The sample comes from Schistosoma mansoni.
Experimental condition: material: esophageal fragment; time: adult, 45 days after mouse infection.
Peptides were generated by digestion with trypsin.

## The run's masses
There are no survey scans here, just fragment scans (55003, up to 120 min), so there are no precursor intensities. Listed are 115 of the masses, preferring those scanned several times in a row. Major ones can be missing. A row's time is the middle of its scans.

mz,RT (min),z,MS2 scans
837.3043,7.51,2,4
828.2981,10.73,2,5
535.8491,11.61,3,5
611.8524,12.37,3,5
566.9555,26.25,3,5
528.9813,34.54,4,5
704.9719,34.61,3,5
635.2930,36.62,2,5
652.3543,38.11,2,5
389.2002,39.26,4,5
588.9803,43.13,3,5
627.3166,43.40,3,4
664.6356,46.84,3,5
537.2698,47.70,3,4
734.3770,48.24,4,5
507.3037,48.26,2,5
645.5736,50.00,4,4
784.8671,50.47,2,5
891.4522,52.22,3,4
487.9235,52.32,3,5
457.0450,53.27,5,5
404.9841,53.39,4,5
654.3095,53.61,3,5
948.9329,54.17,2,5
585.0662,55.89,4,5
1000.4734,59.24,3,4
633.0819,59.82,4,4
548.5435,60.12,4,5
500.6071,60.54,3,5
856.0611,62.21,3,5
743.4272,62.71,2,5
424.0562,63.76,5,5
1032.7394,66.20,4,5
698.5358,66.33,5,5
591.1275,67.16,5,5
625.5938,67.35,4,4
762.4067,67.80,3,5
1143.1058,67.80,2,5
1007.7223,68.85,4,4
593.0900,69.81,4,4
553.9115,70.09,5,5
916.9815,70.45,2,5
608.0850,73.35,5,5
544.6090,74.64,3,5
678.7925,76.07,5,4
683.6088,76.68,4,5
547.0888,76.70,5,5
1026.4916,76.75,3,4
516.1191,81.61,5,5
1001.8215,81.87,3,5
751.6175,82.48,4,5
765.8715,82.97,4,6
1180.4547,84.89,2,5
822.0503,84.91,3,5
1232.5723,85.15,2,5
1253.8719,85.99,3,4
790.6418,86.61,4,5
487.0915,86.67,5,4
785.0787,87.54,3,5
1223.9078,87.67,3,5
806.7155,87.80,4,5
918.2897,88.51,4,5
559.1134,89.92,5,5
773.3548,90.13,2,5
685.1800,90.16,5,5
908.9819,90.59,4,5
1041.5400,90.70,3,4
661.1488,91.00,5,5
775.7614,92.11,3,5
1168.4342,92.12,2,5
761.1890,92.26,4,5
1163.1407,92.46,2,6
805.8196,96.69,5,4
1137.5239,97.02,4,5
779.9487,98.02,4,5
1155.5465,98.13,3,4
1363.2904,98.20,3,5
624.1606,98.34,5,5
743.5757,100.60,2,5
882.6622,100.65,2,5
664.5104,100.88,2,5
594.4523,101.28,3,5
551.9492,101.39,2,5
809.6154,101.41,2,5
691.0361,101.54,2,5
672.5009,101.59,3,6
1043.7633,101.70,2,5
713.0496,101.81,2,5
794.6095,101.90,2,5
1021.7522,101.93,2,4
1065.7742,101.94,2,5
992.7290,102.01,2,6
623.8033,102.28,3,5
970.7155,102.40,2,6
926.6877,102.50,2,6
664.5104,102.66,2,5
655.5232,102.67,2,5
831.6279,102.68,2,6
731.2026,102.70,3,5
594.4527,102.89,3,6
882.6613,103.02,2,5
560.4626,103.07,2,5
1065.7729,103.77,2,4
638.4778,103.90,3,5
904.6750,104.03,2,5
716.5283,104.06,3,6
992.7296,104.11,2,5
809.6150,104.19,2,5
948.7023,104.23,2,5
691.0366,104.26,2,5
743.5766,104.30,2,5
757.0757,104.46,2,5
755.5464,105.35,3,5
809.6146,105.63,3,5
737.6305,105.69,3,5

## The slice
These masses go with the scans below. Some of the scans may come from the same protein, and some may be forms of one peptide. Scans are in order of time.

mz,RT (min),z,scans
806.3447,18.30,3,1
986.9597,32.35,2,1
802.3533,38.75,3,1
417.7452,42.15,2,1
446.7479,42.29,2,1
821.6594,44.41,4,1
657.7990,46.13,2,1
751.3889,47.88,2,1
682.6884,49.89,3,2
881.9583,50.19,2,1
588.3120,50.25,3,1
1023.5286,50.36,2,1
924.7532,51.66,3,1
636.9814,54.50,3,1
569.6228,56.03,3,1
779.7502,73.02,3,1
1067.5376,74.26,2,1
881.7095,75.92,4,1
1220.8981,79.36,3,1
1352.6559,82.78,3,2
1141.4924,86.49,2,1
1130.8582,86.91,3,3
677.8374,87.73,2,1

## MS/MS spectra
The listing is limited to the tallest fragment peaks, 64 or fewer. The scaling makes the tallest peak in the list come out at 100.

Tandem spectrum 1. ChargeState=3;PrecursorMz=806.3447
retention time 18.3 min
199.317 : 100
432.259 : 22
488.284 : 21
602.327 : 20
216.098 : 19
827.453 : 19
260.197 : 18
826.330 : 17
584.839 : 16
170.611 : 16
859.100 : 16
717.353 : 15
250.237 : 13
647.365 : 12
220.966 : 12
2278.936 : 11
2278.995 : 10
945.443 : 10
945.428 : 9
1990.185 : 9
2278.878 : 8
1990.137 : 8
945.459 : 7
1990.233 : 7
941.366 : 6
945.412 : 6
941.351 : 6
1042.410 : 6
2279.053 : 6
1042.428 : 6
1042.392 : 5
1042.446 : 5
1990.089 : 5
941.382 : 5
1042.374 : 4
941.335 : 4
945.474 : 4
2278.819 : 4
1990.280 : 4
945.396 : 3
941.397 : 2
Hits:
1. ASVDHNSDDTTNTNNNDNNNLK (prob. 0.90)
Interpreted peaks: 260.197 is y2, 488.284 is y4, 602.327 is y5, 717.353 is y6, 826.330 is b8, 941.366 is b9, 945.396 is y17-H2O++, 945.443 is y8, 1042.410 is b10

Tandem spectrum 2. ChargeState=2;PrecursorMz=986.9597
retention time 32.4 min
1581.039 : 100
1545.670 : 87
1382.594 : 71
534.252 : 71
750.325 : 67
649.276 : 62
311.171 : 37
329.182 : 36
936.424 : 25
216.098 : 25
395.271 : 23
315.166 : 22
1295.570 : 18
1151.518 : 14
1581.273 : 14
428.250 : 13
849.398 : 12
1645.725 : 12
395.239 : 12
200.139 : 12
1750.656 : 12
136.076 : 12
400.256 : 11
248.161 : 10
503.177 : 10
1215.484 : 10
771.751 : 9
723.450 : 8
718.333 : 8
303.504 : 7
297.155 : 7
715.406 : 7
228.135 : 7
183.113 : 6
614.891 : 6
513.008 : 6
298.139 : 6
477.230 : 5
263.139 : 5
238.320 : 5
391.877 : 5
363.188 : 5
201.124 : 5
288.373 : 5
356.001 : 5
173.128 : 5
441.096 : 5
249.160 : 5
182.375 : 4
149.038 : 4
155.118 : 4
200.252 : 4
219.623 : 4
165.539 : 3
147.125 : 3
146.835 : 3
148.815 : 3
Hits: unidentified

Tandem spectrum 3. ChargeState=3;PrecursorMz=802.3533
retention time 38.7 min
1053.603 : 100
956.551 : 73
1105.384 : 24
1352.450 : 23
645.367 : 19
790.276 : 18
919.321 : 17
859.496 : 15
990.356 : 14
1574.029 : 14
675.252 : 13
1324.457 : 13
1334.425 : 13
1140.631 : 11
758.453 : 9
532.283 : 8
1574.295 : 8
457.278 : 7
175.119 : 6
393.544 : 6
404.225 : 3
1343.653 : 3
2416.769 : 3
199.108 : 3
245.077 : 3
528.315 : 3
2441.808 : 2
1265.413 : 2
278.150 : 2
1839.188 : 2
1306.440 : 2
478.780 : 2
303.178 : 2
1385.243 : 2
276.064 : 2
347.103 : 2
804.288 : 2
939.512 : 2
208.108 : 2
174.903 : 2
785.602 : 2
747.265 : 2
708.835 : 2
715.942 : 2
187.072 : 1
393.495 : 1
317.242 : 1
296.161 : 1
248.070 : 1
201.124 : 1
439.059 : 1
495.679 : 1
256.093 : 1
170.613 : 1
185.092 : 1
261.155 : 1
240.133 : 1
Hits:
1. DC[+57.0215]RGGEDEADC[+57.0215]SPPTIIQTQR (prob. 0.99)
Interpreted peaks: 175.119 is y1, 185.092 is SP internal, 187.072 is GE internal, 199.108 is PT internal, 245.077 is ED internal, 248.070 is a2, 276.064 is b2, 278.150 is PPT-H2O internal, 296.161 is PPT internal, 303.178 is y2, 347.103 is ADC[+57.0215] internal, 404.225 is y3, 478.780 is y8++, 495.679 is b9++, 532.283 is y4, 645.367 is y5, 675.252 is b6, 758.453 is y6, 790.276 is b7, 859.496 is y7, 919.321 is b8, 956.551 is y8, 990.356 is b9, 1053.603 is y9, 1105.384 is b10, 1140.631 is y10, 1265.413 is b11, 1324.457 is a12, 1334.425 is b12-H2O, 1352.450 is b12

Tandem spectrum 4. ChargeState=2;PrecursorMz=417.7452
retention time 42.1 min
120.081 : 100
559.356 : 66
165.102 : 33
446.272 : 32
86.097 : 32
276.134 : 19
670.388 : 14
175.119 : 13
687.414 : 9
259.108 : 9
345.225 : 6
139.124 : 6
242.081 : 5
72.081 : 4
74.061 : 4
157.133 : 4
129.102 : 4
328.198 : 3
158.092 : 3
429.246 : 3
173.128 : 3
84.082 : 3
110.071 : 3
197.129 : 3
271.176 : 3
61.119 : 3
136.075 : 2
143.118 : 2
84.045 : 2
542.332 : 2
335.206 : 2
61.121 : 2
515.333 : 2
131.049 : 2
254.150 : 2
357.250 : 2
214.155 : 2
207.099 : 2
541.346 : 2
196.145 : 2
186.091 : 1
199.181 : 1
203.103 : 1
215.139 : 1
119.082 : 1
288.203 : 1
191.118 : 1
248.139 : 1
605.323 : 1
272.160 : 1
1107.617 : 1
Hits:
1. FQITGIR (prob. 0.99)
Interpreted peaks: 74.061 is imm T, 84.045 is imm Q-NH3, 86.097 is imm L/I, 120.081 is imm F, 158.092 is y1-NH3, 175.119 is y1, 197.129 is IT-H2O internal, 215.139 is IT internal, 248.139 is a2, 254.150 is ITG-H2O internal, 259.108 is b2-NH3, 271.176 is y2-NH3, 272.160 is ITG internal, 276.134 is b2, 288.203 is y2, 328.198 is y3-NH3, 335.206 is y6-H2O++, 345.225 is y3, 429.246 is y4-NH3, 446.272 is y4, 541.346 is y5-H2O, 542.332 is y5-NH3, 559.356 is y5, 670.388 is y6-NH3, 687.414 is y6

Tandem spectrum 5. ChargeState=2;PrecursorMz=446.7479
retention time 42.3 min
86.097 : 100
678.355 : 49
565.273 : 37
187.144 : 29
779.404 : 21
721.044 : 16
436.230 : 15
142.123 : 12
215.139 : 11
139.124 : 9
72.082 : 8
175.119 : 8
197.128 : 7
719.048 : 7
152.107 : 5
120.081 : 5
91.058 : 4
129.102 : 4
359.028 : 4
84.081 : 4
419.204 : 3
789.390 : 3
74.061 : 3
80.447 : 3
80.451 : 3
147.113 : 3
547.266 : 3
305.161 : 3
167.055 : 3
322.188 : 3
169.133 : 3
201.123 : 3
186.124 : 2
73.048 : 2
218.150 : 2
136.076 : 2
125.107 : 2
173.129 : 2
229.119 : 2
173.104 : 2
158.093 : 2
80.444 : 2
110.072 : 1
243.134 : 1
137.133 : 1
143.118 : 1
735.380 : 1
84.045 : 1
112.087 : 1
Hits:
1. LTIENFR (prob. 0.99)
Interpreted peaks: 74.061 is imm T, 84.045 is imm E-H2O, 86.097 is imm L/I, 112.087 is imm R-NH3, 120.081 is imm F, 158.093 is y1-NH3, 175.119 is y1, 187.144 is a2, 197.128 is b2-H2O, 215.139 is b2, 243.134 is IE internal, 305.161 is y2-NH3, 322.188 is y2, 419.204 is y3-NH3, 436.230 is y3, 547.266 is y4-H2O, 565.273 is y4, 678.355 is y5, 779.404 is y6

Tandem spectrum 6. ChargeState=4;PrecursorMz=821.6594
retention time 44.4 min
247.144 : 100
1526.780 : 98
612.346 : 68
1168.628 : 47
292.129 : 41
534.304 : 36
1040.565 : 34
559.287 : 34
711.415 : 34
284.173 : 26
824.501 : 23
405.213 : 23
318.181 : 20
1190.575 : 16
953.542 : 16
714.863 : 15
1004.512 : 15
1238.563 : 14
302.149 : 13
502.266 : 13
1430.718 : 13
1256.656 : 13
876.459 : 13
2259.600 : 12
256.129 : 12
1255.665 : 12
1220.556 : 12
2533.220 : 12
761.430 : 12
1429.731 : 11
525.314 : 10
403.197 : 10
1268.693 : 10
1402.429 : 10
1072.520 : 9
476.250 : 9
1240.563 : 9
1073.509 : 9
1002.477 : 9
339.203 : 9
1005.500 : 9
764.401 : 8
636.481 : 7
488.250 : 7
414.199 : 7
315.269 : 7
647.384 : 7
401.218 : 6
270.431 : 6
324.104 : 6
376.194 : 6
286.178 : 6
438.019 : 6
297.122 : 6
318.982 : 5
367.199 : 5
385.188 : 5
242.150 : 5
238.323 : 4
Hits:
1. VFATTPPNSTHESISSTPSSSGASELVSLQHK (prob. 0.90)
Interpreted peaks: 242.150 is LQ internal, 247.144 is b2, 284.173 is y2, 318.181 is b3, 401.218 is b4-H2O, 502.266 is b5-H2O, 525.314 is y4, 612.346 is y5, 711.415 is y6, 824.501 is y7, 953.542 is y8, 1040.565 is y9, 1168.628 is y11, 1255.665 is y12, 1429.731 is y14, 1526.780 is y15

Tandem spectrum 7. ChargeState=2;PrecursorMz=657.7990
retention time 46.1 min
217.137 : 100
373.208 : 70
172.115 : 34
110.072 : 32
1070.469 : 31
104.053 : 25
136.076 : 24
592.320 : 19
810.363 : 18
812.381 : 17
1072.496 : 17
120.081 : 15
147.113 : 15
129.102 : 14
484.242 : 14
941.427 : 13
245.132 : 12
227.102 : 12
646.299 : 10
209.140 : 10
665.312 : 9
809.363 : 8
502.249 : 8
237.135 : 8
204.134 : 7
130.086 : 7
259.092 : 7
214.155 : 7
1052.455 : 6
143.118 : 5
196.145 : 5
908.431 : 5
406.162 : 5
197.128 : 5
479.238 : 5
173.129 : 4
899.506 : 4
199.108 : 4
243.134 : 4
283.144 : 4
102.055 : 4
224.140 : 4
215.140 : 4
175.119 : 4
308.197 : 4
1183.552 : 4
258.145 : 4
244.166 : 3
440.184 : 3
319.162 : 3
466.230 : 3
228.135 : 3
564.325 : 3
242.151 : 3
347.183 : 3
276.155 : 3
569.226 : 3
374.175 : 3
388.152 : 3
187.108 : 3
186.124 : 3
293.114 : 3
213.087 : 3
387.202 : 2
Hits:
1. MIEEFYEPEK (prob. 0.99)
Interpreted peaks: 102.055 is imm E, 104.053 is imm M, 120.081 is imm F, 129.102 is y1-H2O, 130.086 is y1-NH3, 136.076 is imm Y, 147.113 is y1, 199.108 is EP-CO internal, 215.140 is IE-CO internal, 217.137 is a2, 227.102 is EP internal, 243.134 is IE internal, 245.132 is b2, 258.145 is y2-H2O, 259.092 is EE internal, 276.155 is y2, 293.114 is YE internal, 373.208 is y3, 374.175 is b3, 388.152 is EEF-H2O internal, 406.162 is EEF internal, 440.184 is EFY internal, 484.242 is y4-H2O, 502.249 is y4, 569.226 is EEFY internal, 665.312 is y5, 812.381 is y6, 941.427 is y7, 1052.455 is y8-H2O, 1070.469 is y8, 1183.552 is y9

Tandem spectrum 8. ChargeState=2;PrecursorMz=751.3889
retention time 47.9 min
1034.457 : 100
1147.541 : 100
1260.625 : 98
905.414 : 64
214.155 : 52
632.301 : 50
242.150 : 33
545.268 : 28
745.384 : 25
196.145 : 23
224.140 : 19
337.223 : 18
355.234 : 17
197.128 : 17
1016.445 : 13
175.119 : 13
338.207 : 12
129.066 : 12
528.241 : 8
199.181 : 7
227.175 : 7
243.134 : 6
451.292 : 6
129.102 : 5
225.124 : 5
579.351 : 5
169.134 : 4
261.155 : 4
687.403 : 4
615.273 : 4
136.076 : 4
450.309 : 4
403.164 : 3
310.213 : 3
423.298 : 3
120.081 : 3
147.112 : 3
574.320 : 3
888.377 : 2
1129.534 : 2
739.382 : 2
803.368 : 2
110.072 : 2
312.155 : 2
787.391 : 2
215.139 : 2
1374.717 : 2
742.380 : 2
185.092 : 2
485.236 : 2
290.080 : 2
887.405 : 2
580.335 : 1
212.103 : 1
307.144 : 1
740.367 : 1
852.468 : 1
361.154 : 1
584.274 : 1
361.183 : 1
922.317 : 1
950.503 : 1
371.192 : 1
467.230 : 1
Hits:
1. QIIIEC[+57.0215]ISPSGER (prob. 0.99)
Interpreted peaks: 175.119 is y1, 185.092 is SP internal, 199.181 is II-CO internal, 214.155 is a2, 215.139 is IE-CO internal, 224.140 is b2-H2O, 225.124 is b2-NH3, 227.175 is II internal, 242.150 is b2, 243.134 is IE internal, 290.080 is EC[+57.0215] internal, 337.223 is b3-H2O, 338.207 is b3-NH3, 355.234 is b3, 361.154 is C[+57.0215]IS internal, 361.183 is y3, 403.164 is IEC[+57.0215] internal, 450.309 is b4-H2O, 451.292 is b4-NH3, 528.241 is y5-NH3, 545.268 is y5, 579.351 is b5-H2O, 580.335 is b5-NH3, 615.273 is y6-NH3, 632.301 is y6, 739.382 is b6-H2O, 740.367 is b6-NH3, 742.380 is parent-H2O++, 745.384 is y7, 852.468 is b7-H2O, 887.405 is y8-H2O, 905.414 is y8, 1016.445 is y9-H2O, 1034.457 is y9, 1129.534 is y10-H2O, 1147.541 is y10, 1260.625 is y11

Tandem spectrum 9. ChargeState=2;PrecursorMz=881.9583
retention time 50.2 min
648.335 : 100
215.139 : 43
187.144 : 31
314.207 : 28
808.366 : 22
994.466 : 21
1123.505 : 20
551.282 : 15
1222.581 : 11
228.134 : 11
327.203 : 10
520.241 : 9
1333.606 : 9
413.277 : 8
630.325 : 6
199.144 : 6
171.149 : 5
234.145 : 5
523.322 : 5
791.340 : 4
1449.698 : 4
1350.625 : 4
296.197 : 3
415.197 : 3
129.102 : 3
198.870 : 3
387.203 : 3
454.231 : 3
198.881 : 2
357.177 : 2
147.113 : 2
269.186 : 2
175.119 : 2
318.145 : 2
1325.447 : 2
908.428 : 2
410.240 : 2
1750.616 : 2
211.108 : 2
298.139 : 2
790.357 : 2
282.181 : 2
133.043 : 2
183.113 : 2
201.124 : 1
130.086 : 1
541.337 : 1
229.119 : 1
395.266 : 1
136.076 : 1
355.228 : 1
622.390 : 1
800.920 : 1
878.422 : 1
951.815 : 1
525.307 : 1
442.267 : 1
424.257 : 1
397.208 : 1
Hits:
1. TIVVQVESVC[+57.0215]PPGYSK (prob. 0.99)
Interpreted peaks: 129.102 is y1-H2O, 130.086 is y1-NH3, 133.043 is imm C(cam), 136.076 is imm Y, 147.113 is y1, 171.149 is VV-CO internal, 187.144 is a2, 199.144 is VV internal, 201.124 is VE-CO internal, 211.108 is VE-H2O internal, 215.139 is b2, 228.134 is VQ internal, 229.119 is VE internal, 234.145 is y2, 296.197 is b3-H2O, 314.207 is b3, 318.145 is PGY internal, 327.203 is VVQ internal, 357.177 is QVE internal, 395.266 is b4-H2O, 397.208 is y3, 413.277 is b4, 415.197 is PPGY internal, 454.231 is y4, 523.322 is b5-H2O, 541.337 is b5, 551.282 is y5, 622.390 is b6-H2O, 630.325 is y6-H2O, 648.335 is y6, 790.357 is y7-H2O, 791.340 is y7-NH3, 808.366 is y7, 994.466 is y9, 1123.505 is y10, 1222.581 is y11, 1333.606 is y12-NH3, 1350.625 is y12, 1449.698 is y13

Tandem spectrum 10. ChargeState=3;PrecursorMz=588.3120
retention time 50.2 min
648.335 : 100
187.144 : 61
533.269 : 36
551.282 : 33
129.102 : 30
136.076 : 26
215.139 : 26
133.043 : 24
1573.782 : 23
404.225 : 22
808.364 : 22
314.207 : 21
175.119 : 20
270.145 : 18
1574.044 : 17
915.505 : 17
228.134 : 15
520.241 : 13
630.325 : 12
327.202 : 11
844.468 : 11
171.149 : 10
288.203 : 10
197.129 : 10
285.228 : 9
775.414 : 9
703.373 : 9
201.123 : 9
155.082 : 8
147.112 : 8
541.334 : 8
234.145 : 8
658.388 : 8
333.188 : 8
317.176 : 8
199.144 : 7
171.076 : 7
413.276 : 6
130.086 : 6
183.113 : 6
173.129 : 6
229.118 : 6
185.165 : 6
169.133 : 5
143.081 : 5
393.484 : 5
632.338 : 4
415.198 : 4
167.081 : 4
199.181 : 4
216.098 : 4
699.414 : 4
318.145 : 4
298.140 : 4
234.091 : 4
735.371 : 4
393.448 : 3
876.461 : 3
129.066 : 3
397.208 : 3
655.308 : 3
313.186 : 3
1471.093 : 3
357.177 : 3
The same neutral mass as scan 9, at another charge and at about the same time. Recurring here: that scan's b4, b5, y1, y2, y3, y5, y6 and y7.
Hits:
1. TIVVQVESVC[+57.0215]PPGYSK (prob. 0.90)
Interpreted peaks: 129.102 is y1-H2O, 130.086 is y1-NH3, 133.043 is imm C(cam), 136.076 is imm Y, 147.112 is y1, 155.082 is PG internal, 171.149 is VV-CO internal, 187.144 is a2, 197.129 is b2-H2O, 199.144 is VV internal, 201.123 is VE-CO internal, 215.139 is b2, 228.134 is VQ internal, 229.118 is VE internal, 234.145 is y2, 314.207 is b3, 318.145 is PGY internal, 327.202 is VVQ internal, 357.177 is QVE internal, 397.208 is y3, 413.276 is b4, 415.198 is PPGY internal, 533.269 is y5-H2O, 541.334 is b5, 551.282 is y5, 630.325 is y6-H2O, 648.335 is y6, 808.364 is y7

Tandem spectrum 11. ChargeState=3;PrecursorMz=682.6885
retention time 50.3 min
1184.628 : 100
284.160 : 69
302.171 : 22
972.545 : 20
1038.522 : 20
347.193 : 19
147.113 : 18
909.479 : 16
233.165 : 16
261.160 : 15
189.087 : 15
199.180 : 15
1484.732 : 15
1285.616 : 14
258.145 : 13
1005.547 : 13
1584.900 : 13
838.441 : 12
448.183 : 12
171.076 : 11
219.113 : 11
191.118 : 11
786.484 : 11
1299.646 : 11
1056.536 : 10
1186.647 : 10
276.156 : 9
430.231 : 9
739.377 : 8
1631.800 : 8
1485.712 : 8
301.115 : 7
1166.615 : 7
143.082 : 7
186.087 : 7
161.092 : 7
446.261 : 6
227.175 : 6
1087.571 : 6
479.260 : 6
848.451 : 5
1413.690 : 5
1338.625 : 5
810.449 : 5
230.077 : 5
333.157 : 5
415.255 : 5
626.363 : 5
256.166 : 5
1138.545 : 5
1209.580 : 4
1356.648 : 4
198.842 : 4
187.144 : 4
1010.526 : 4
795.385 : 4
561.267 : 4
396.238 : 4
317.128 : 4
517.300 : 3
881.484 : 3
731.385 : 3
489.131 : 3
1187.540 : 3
Hits:
1. STIIFANDPDADRLAVAEK (prob. 0.99)
Interpreted peaks: 147.113 is y1, 161.092 is a2, 171.076 is b2-H2O, 186.087 is AN internal, 189.087 is b2, 191.118 is FA-CO internal, 199.180 is II-CO internal, 219.113 is FA internal, 227.175 is II internal, 230.077 is ND internal, 233.165 is IF-CO internal, 258.145 is y2-H2O, 261.160 is IF internal, 276.156 is y2, 284.160 is b3-H2O, 301.115 is AND internal, 302.171 is b3, 333.157 is FAN internal, 347.193 is y3, 415.255 is b4, 446.261 is y4, 448.183 is FAND internal, 517.300 is y5, 786.484 is y7, 972.545 is y9, 1087.571 is y10, 1166.615 is y11-H2O, 1184.628 is y11, 1299.646 is y12, 1413.690 is y13, 1484.732 is y14, 1631.800 is y15

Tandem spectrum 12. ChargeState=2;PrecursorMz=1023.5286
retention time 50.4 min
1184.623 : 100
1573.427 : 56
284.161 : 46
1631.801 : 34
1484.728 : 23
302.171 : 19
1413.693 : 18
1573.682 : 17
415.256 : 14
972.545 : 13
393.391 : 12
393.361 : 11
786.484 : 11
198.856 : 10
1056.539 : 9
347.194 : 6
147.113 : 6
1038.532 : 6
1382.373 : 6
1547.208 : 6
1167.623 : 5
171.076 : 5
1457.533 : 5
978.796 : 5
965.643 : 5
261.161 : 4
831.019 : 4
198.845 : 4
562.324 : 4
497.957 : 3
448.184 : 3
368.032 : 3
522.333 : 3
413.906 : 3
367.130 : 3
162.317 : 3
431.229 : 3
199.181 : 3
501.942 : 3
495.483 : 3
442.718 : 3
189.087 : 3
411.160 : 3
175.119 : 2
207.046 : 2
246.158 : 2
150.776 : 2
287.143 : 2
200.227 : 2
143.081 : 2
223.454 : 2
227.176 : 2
The same neutral mass as scan 11, in a different charge state and at about the same time. Recurring here: that scan's y1, y3, y7, y9, y11, y13, y14 and y15.
Hits:
1. STIIFANDPDADRLAVAEK (prob. 0.99)
Interpreted peaks: 147.113 is y1, 171.076 is b2-H2O, 189.087 is b2, 199.181 is II-CO internal, 227.176 is II internal, 261.161 is IF internal, 284.161 is b3-H2O, 302.171 is b3, 347.194 is y3, 415.256 is b4, 448.184 is FAND internal, 562.324 is b5, 786.484 is y7, 972.545 is y9, 1184.623 is y11, 1413.693 is y13, 1484.728 is y14, 1631.801 is y15

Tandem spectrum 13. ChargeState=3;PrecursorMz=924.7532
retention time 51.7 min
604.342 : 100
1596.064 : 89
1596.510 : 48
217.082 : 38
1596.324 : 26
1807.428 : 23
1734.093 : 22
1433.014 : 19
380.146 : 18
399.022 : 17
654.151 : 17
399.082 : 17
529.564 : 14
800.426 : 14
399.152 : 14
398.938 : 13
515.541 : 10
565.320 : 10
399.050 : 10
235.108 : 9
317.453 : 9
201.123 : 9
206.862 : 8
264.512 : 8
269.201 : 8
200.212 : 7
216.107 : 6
Hits:
1. SEYAC[+57.0215]LSALDNDEADRSGVDLGTTGR (prob. 0.60)
2. other (prob. 0.40)
Interpreted peaks: 217.082 is b2, 380.146 is b3, 604.342 is y6, 800.426 is y8-H2O

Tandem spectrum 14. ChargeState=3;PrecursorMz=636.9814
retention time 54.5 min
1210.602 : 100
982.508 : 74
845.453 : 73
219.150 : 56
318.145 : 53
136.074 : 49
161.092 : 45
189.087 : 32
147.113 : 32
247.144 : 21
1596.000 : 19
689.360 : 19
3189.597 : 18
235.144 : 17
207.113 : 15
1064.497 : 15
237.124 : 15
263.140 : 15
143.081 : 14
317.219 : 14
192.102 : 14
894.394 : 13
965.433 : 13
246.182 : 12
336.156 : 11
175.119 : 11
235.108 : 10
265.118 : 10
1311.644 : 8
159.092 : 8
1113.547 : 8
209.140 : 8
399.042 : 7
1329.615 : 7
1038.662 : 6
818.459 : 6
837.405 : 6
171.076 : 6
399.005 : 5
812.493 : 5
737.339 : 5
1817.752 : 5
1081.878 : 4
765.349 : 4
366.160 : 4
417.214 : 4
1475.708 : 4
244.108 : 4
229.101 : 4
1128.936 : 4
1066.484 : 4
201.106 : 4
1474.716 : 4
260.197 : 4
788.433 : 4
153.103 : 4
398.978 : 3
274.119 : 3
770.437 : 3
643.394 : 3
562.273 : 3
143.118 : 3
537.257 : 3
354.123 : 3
Hits:
1. TSFVYTPMHGVGWEAVK (prob. 0.99)
Interpreted peaks: 136.074 is imm Y, 147.113 is y1, 159.092 is imm W, 161.092 is a2, 171.076 is b2-H2O, 189.087 is b2, 201.106 is PM-CO internal, 207.113 is SF-CO internal, 219.150 is FV-CO internal, 229.101 is PM internal, 235.108 is SF internal, 235.144 is VY-CO internal, 237.124 is YT-CO internal, 244.108 is GW internal, 246.182 is y2, 247.144 is FV internal, 263.140 is VY internal, 265.118 is YT internal, 317.219 is y3, 318.145 is b3-H2O, 336.156 is b3, 366.160 is PMH internal, 417.214 is b4-H2O, 689.360 is y6, 788.433 is y7, 845.453 is y8, 982.508 is y9, 1064.497 is b9, 1113.547 is y10, 1210.602 is y11, 1311.644 is y12, 1474.716 is y13, 1475.708 is y13 isotope

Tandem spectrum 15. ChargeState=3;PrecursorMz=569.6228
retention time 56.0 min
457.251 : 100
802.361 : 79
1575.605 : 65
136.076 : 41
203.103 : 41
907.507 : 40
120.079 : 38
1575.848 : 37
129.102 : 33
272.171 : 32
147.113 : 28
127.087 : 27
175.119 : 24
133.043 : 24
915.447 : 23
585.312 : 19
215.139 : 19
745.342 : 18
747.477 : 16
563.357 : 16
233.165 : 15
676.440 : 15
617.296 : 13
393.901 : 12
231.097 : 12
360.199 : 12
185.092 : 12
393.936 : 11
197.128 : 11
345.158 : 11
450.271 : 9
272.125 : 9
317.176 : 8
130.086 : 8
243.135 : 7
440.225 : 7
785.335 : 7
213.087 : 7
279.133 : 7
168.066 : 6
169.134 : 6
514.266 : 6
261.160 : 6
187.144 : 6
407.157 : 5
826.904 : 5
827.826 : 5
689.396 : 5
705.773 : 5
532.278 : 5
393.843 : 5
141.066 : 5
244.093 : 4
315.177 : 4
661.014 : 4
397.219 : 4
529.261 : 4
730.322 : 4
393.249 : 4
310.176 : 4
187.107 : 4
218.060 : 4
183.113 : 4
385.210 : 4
Hits:
1. TSTIFIELGC[+57.0215]QPGQR (prob. 0.95)
Interpreted peaks: 120.079 is imm F, 133.043 is imm C(cam), 175.119 is y1, 272.125 is b3-H2O, 360.199 is y3, 385.210 is b4-H2O, 440.225 is y4-NH3, 457.251 is y4, 532.278 is b5-H2O, 585.312 is y5, 745.342 is y6, 785.335 is y7-NH3, 802.361 is y7, 915.447 is y8
Apparently also in the isolation window: TEC[+57.0215]ALLGFVK (2+), giving 147.113 is y1, 231.097 is b2, 393.249 is y3, 450.271 is y4, 563.357 is y5, 676.440 is y6, 747.477 is y7, 907.507 is y8

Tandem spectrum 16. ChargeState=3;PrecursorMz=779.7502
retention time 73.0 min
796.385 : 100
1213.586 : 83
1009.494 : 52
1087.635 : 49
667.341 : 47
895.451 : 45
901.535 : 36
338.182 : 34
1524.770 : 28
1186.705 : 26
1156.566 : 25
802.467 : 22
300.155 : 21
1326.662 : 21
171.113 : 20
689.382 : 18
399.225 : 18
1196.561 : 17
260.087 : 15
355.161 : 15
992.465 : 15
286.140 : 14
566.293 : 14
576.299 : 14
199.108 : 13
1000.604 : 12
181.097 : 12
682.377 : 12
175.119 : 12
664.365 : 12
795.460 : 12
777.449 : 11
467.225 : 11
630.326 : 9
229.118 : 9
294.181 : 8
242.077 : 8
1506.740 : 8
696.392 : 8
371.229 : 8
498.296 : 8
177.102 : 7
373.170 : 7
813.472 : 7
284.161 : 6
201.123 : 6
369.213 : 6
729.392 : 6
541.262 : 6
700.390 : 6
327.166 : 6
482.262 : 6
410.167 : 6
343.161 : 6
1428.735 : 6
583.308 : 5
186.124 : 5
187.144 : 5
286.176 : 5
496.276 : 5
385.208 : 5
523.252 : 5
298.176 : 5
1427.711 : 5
Hits:
1. LGEVVTTIPTIGFNVETVEYR (prob. 0.99)
Interpreted peaks: 171.113 is b2, 175.119 is y1, 181.097 is PT-H2O internal, 199.108 is PT internal, 201.123 is VT internal, 229.118 is EV internal, 286.140 is GEV internal, 300.155 is b3, 338.182 is y2, 343.161 is NVE internal, 369.213 is PTIG internal, 371.229 is a4, 385.208 is GEVV internal, 399.225 is b4, 467.225 is y3, 498.296 is b5, 566.293 is y4, 630.326 is PTIGFN internal, 667.341 is y5, 682.377 is b7-H2O, 700.390 is b7, 795.460 is b8-H2O, 796.385 is y6, 813.472 is b8, 895.451 is y7, 992.465 is y8-NH3, 1009.494 is y8, 1156.566 is y9, 1196.561 is y10-NH3, 1213.586 is y10, 1326.662 is y11, 1427.711 is y12, 1524.770 is y13

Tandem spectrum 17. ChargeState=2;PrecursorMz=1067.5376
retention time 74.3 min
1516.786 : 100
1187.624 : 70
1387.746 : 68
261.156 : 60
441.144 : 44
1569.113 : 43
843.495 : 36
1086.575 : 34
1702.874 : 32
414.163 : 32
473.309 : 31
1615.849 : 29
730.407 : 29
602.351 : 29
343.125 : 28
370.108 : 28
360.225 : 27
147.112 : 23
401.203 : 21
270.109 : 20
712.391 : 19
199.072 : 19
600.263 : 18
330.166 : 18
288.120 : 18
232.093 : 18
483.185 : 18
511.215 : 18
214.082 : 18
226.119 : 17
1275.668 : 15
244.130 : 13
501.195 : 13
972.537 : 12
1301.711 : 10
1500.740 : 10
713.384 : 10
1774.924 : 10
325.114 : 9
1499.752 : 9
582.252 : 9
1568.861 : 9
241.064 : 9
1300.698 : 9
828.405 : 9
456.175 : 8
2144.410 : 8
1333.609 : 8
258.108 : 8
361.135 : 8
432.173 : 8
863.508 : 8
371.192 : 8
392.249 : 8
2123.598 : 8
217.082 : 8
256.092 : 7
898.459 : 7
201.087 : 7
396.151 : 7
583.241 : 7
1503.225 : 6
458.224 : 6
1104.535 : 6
Hits:
1. SGSEASVESLTNELQELVNK (prob. 0.90)
Interpreted peaks: 147.112 is y1, 199.072 is SE-H2O internal, 201.087 is EA internal, 214.082 is b3-H2O, 217.082 is SE internal, 232.093 is b3, 244.130 is y2-NH3, 258.108 is QE internal, 261.156 is y2, 270.109 is SEA-H2O internal, 288.120 is SEA internal, 330.166 is ESL internal, 343.125 is b4-H2O, 360.225 is y3, 361.135 is b4, 371.192 is ELQ internal, 414.163 is b5-H2O, 432.173 is b5, 458.224 is LTNE internal, 473.309 is y4, 501.195 is b6-H2O, 600.263 is b7-H2O, 602.351 is y5, 712.391 is y6-H2O, 713.384 is y6-NH3, 730.407 is y6, 843.495 is y7, 972.537 is y8, 1086.575 is y9, 1187.624 is y10, 1300.698 is y11, 1301.711 is y11 isotope, 1387.746 is y12, 1499.752 is y13-NH3, 1516.786 is y13, 1615.849 is y14, 1702.874 is y15

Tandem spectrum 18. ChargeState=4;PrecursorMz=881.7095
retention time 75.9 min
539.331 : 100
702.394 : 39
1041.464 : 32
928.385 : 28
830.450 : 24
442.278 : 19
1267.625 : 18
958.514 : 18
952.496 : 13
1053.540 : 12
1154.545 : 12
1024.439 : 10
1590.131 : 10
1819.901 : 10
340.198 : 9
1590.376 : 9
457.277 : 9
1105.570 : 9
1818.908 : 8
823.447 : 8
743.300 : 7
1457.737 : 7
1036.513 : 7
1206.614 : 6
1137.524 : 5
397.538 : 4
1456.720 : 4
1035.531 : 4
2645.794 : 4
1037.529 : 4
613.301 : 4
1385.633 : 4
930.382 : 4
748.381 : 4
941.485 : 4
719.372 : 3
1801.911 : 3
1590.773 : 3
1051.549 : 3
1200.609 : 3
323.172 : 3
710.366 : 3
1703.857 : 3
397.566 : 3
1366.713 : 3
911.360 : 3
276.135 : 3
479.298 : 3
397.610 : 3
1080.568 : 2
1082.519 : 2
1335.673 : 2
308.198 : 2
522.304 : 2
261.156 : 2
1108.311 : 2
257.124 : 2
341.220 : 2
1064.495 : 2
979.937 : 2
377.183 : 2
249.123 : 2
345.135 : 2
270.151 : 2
Hits: none found

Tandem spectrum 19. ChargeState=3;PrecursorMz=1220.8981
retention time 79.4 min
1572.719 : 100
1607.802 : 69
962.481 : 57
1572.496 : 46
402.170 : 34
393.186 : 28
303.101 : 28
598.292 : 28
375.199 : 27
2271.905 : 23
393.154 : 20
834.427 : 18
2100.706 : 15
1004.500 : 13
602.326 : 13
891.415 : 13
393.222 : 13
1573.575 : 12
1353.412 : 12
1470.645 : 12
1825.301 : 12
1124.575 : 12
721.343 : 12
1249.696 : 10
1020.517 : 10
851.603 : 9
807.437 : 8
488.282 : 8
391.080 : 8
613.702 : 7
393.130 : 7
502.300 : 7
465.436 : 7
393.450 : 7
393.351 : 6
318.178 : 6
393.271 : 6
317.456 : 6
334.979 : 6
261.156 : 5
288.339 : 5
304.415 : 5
Hits:
1. NRTWYIQGTC[+57.0215]ATNSSGLFEGLDWLC[+57.0215]QNLGGKN (prob. 0.90)
Interpreted peaks: 261.156 is y2, 318.178 is y3, 375.199 is y4, 488.282 is y5, 602.326 is y6, 721.343 is b5, 834.427 is b6, 962.481 is b7

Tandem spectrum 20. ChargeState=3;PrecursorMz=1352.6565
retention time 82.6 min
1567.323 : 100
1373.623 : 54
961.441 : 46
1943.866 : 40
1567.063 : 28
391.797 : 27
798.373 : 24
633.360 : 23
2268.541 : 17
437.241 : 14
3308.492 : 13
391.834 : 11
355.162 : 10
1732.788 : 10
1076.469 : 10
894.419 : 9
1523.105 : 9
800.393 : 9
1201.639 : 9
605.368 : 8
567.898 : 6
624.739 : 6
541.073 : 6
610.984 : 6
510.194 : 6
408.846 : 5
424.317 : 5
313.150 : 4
Hits:
1. TLVSC[+57.0215]FGFPPLEPVPEQITPNPDFPTVN[+0.9840]YPNPEEGR (prob. 0.60)
2. other (prob. 0.40)
Interpreted peaks: 313.150 is TPN internal, 355.162 is PEQ internal, 437.241 is PPLE internal, 633.360 is PPLEPV internal, 798.373 is y7, 894.419 is b8-H2O, 961.441 is y8, 1076.469 is y9, 1373.623 is y12, 1732.788 is y15, 1943.866 is y17

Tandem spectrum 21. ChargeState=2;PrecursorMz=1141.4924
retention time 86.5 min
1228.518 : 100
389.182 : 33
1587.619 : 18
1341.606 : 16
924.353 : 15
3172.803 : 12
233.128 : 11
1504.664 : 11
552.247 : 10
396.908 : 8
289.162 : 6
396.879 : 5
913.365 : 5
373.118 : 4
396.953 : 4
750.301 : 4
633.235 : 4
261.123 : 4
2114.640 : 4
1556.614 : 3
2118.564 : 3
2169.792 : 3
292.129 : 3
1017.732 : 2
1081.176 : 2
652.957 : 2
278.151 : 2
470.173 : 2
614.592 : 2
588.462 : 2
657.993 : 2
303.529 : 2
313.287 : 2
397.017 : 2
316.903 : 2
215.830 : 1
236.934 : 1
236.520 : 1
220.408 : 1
Hits:
1. C[+57.0215]GTAPYQYIPFAYWC[+57.0215]DGGR (prob. 0.90)
Interpreted peaks: 233.128 is PY-CO internal, 261.123 is PY internal, 289.162 is y3, 292.129 is YQ internal, 389.182 is PYQ internal, 552.247 is PYQY internal, 750.301 is y6, 913.365 is y7, 924.353 is b8-NH3, 1228.518 is y10, 1341.606 is y11, 1504.664 is y12

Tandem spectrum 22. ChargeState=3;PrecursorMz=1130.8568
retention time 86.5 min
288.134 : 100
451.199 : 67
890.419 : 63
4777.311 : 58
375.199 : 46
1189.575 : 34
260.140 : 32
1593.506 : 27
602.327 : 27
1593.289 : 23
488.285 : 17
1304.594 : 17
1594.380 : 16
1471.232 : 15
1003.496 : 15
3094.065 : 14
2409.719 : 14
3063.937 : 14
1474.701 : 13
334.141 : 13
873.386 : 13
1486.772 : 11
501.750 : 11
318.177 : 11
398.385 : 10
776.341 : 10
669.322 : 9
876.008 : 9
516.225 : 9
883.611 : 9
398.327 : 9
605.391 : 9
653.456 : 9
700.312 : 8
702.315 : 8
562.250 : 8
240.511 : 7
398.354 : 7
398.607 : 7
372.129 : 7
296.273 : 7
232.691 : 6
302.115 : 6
Against scan 19, this peptide measures about 270.12 Da lighter. Recurring here: scan 19's y3, y4, y5 and y6.
Hits:
1. TWYIQGTC[+57.0215]ATNSSGLFEGLDWLC[+57.0215]QNLGGKN (prob. 0.90)
Interpreted peaks: 260.140 is a2, 288.134 is b2, 302.115 is DW internal, 318.177 is y3, 334.141 is FEG internal, 375.199 is y4, 451.199 is b3, 488.285 is y5, 516.225 is LC[+57.0215]QN internal, 602.327 is y6, 873.386 is y8-NH3, 890.419 is y8, 1003.496 is y9, 1189.575 is y10, 1304.594 is y11, 1474.701 is y13

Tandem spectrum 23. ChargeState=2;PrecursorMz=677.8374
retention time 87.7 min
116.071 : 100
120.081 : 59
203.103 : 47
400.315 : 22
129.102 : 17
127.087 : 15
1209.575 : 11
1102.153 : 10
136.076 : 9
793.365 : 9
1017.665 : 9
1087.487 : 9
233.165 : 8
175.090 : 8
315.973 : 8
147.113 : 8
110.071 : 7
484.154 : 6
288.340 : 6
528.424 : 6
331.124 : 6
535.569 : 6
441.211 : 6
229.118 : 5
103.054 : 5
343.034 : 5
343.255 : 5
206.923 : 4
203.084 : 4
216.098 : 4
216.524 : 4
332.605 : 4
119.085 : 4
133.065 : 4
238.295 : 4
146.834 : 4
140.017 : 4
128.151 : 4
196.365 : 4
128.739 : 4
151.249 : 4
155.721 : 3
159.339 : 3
Hits:
1. AMSQDIFVFLSP (prob. 0.45)
2. other (prob. 0.55)
Interpreted peaks: 116.071 is y1, 120.081 is imm F, 175.090 is a2, 203.084 is b2, 203.103 is y2, 216.098 is SQ internal, 229.118 is DI internal, 331.124 is SQD internal, 793.365 is b7

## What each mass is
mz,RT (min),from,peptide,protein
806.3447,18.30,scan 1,ASVDHNSDDTTNTNNNDNNNLK,Protein kinase domain-containing protein (G4VIJ5)
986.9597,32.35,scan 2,no label,-
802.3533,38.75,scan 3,DC[+57.0215]RGGEDEADC[+57.0215]SPPTIIQTQR,Basement membrane-specific heparan sulfate proteoglycan core protein (A0A5K4FGK9)
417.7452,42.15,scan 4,FQITGIR,Putative phosphoglucomutase (A0A3Q0KIP8)
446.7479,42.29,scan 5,LTIENFR,Basement membrane-specific heparan sulfate proteoglycan core protein (A0A5K4FGK9)
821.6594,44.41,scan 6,VFATTPPNSTHESISSTPSSSGASELVSLQHK,Protein kinase domain-containing protein (G4VIJ5)
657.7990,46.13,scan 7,MIEEFYEPEK,Putative phosphoglucomutase (A0A3Q0KIP8)
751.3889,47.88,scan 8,QIIIEC[+57.0215]ISPSGER,Basement membrane-specific heparan sulfate proteoglycan core protein (A0A5K4FGK9)
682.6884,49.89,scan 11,STIIFANDPDADRLAVAEK,Putative phosphoglucomutase (A0A3Q0KIP8)
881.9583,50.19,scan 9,TIVVQVESVC[+57.0215]PPGYSK,Basement membrane-specific heparan sulfate proteoglycan core protein (A0A5K4FGK9)
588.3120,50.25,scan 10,TIVVQVESVC[+57.0215]PPGYSK,Basement membrane-specific heparan sulfate proteoglycan core protein (A0A5K4FGK9)
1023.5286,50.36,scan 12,STIIFANDPDADRLAVAEK,Putative phosphoglucomutase (A0A3Q0KIP8)
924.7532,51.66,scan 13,SEYAC[+57.0215]LSALDNDEADRSGVDLGTTGR (uncertain),"Putative splicing factor (G4VNH9), if the peptide is right"
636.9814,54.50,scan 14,TSFVYTPMHGVGWEAVK,Putative phosphoglucomutase (A0A3Q0KIP8)
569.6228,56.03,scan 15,TSTIFIELGC[+57.0215]QPGQR,Basement membrane-specific heparan sulfate proteoglycan core protein (A0A5K4FGK9)
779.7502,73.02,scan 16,LGEVVTTIPTIGFNVETVEYR,ADP-ribosylation factor (A0A3Q0KE19)
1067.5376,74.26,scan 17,SGSEASVESLTNELQELVNK,Putative phosphoglucomutase (A0A3Q0KIP8)
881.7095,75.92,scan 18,no label,-
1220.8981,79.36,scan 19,NRTWYIQGTC[+57.0215]ATNSSGLFEGLDWLC[+57.0215]QNLGGKN,ADP-ribosylation factor (A0A3Q0KE19)
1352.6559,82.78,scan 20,TLVSC[+57.0215]FGFPPLEPVPEQITPNPDFPTVN[+0.9840]YPNPEEGR (uncertain),"Putative phosphoglucomutase (A0A3Q0KIP8), if the peptide is right"
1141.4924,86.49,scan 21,C[+57.0215]GTAPYQYIPFAYWC[+57.0215]DGGR,Basement membrane-specific heparan sulfate proteoglycan core protein (A0A5K4FGK9)
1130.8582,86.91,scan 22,TWYIQGTC[+57.0215]ATNSSGLFEGLDWLC[+57.0215]QNLGGKN,ADP-ribosylation factor (A0A3Q0KE19)
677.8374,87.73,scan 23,AMSQDIFVFLSP (only a guess),"Basement membrane-specific heparan sulfate proteoglycan core protein (A0A5K4FGK9), if the peptide is right"

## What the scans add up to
- Scans 1 and 6: 2 peptides of Protein kinase domain-containing protein (G4VIJ5). These scans cover residues 179-210 and 452-473 of its 552 residues.
- Scans 3, 5, 8, 9, 10, 15 and 21: 6 peptides of Basement membrane-specific heparan sulfate proteoglycan core protein (A0A5K4FGK9). These scans cover residues 1995-2010, 2117-2129, 2131-2145, 2238-2277 and 2336-2342 of its 2371 residues. Scan 23 may belong here too.
- Scans 4, 7, 11, 12, 14 and 17: 5 peptides of Putative phosphoglucomutase (A0A3Q0KIP8). These scans cover residues 233-249, 300-318, 500-506 and 563-592 of its 600 residues. Scan 20 may belong here too.
- Scans 16, 19 and 22: 3 peptides of ADP-ribosylation factor (A0A3Q0KE19). These scans cover residues 39-59 and 150-181 of its 181 residues.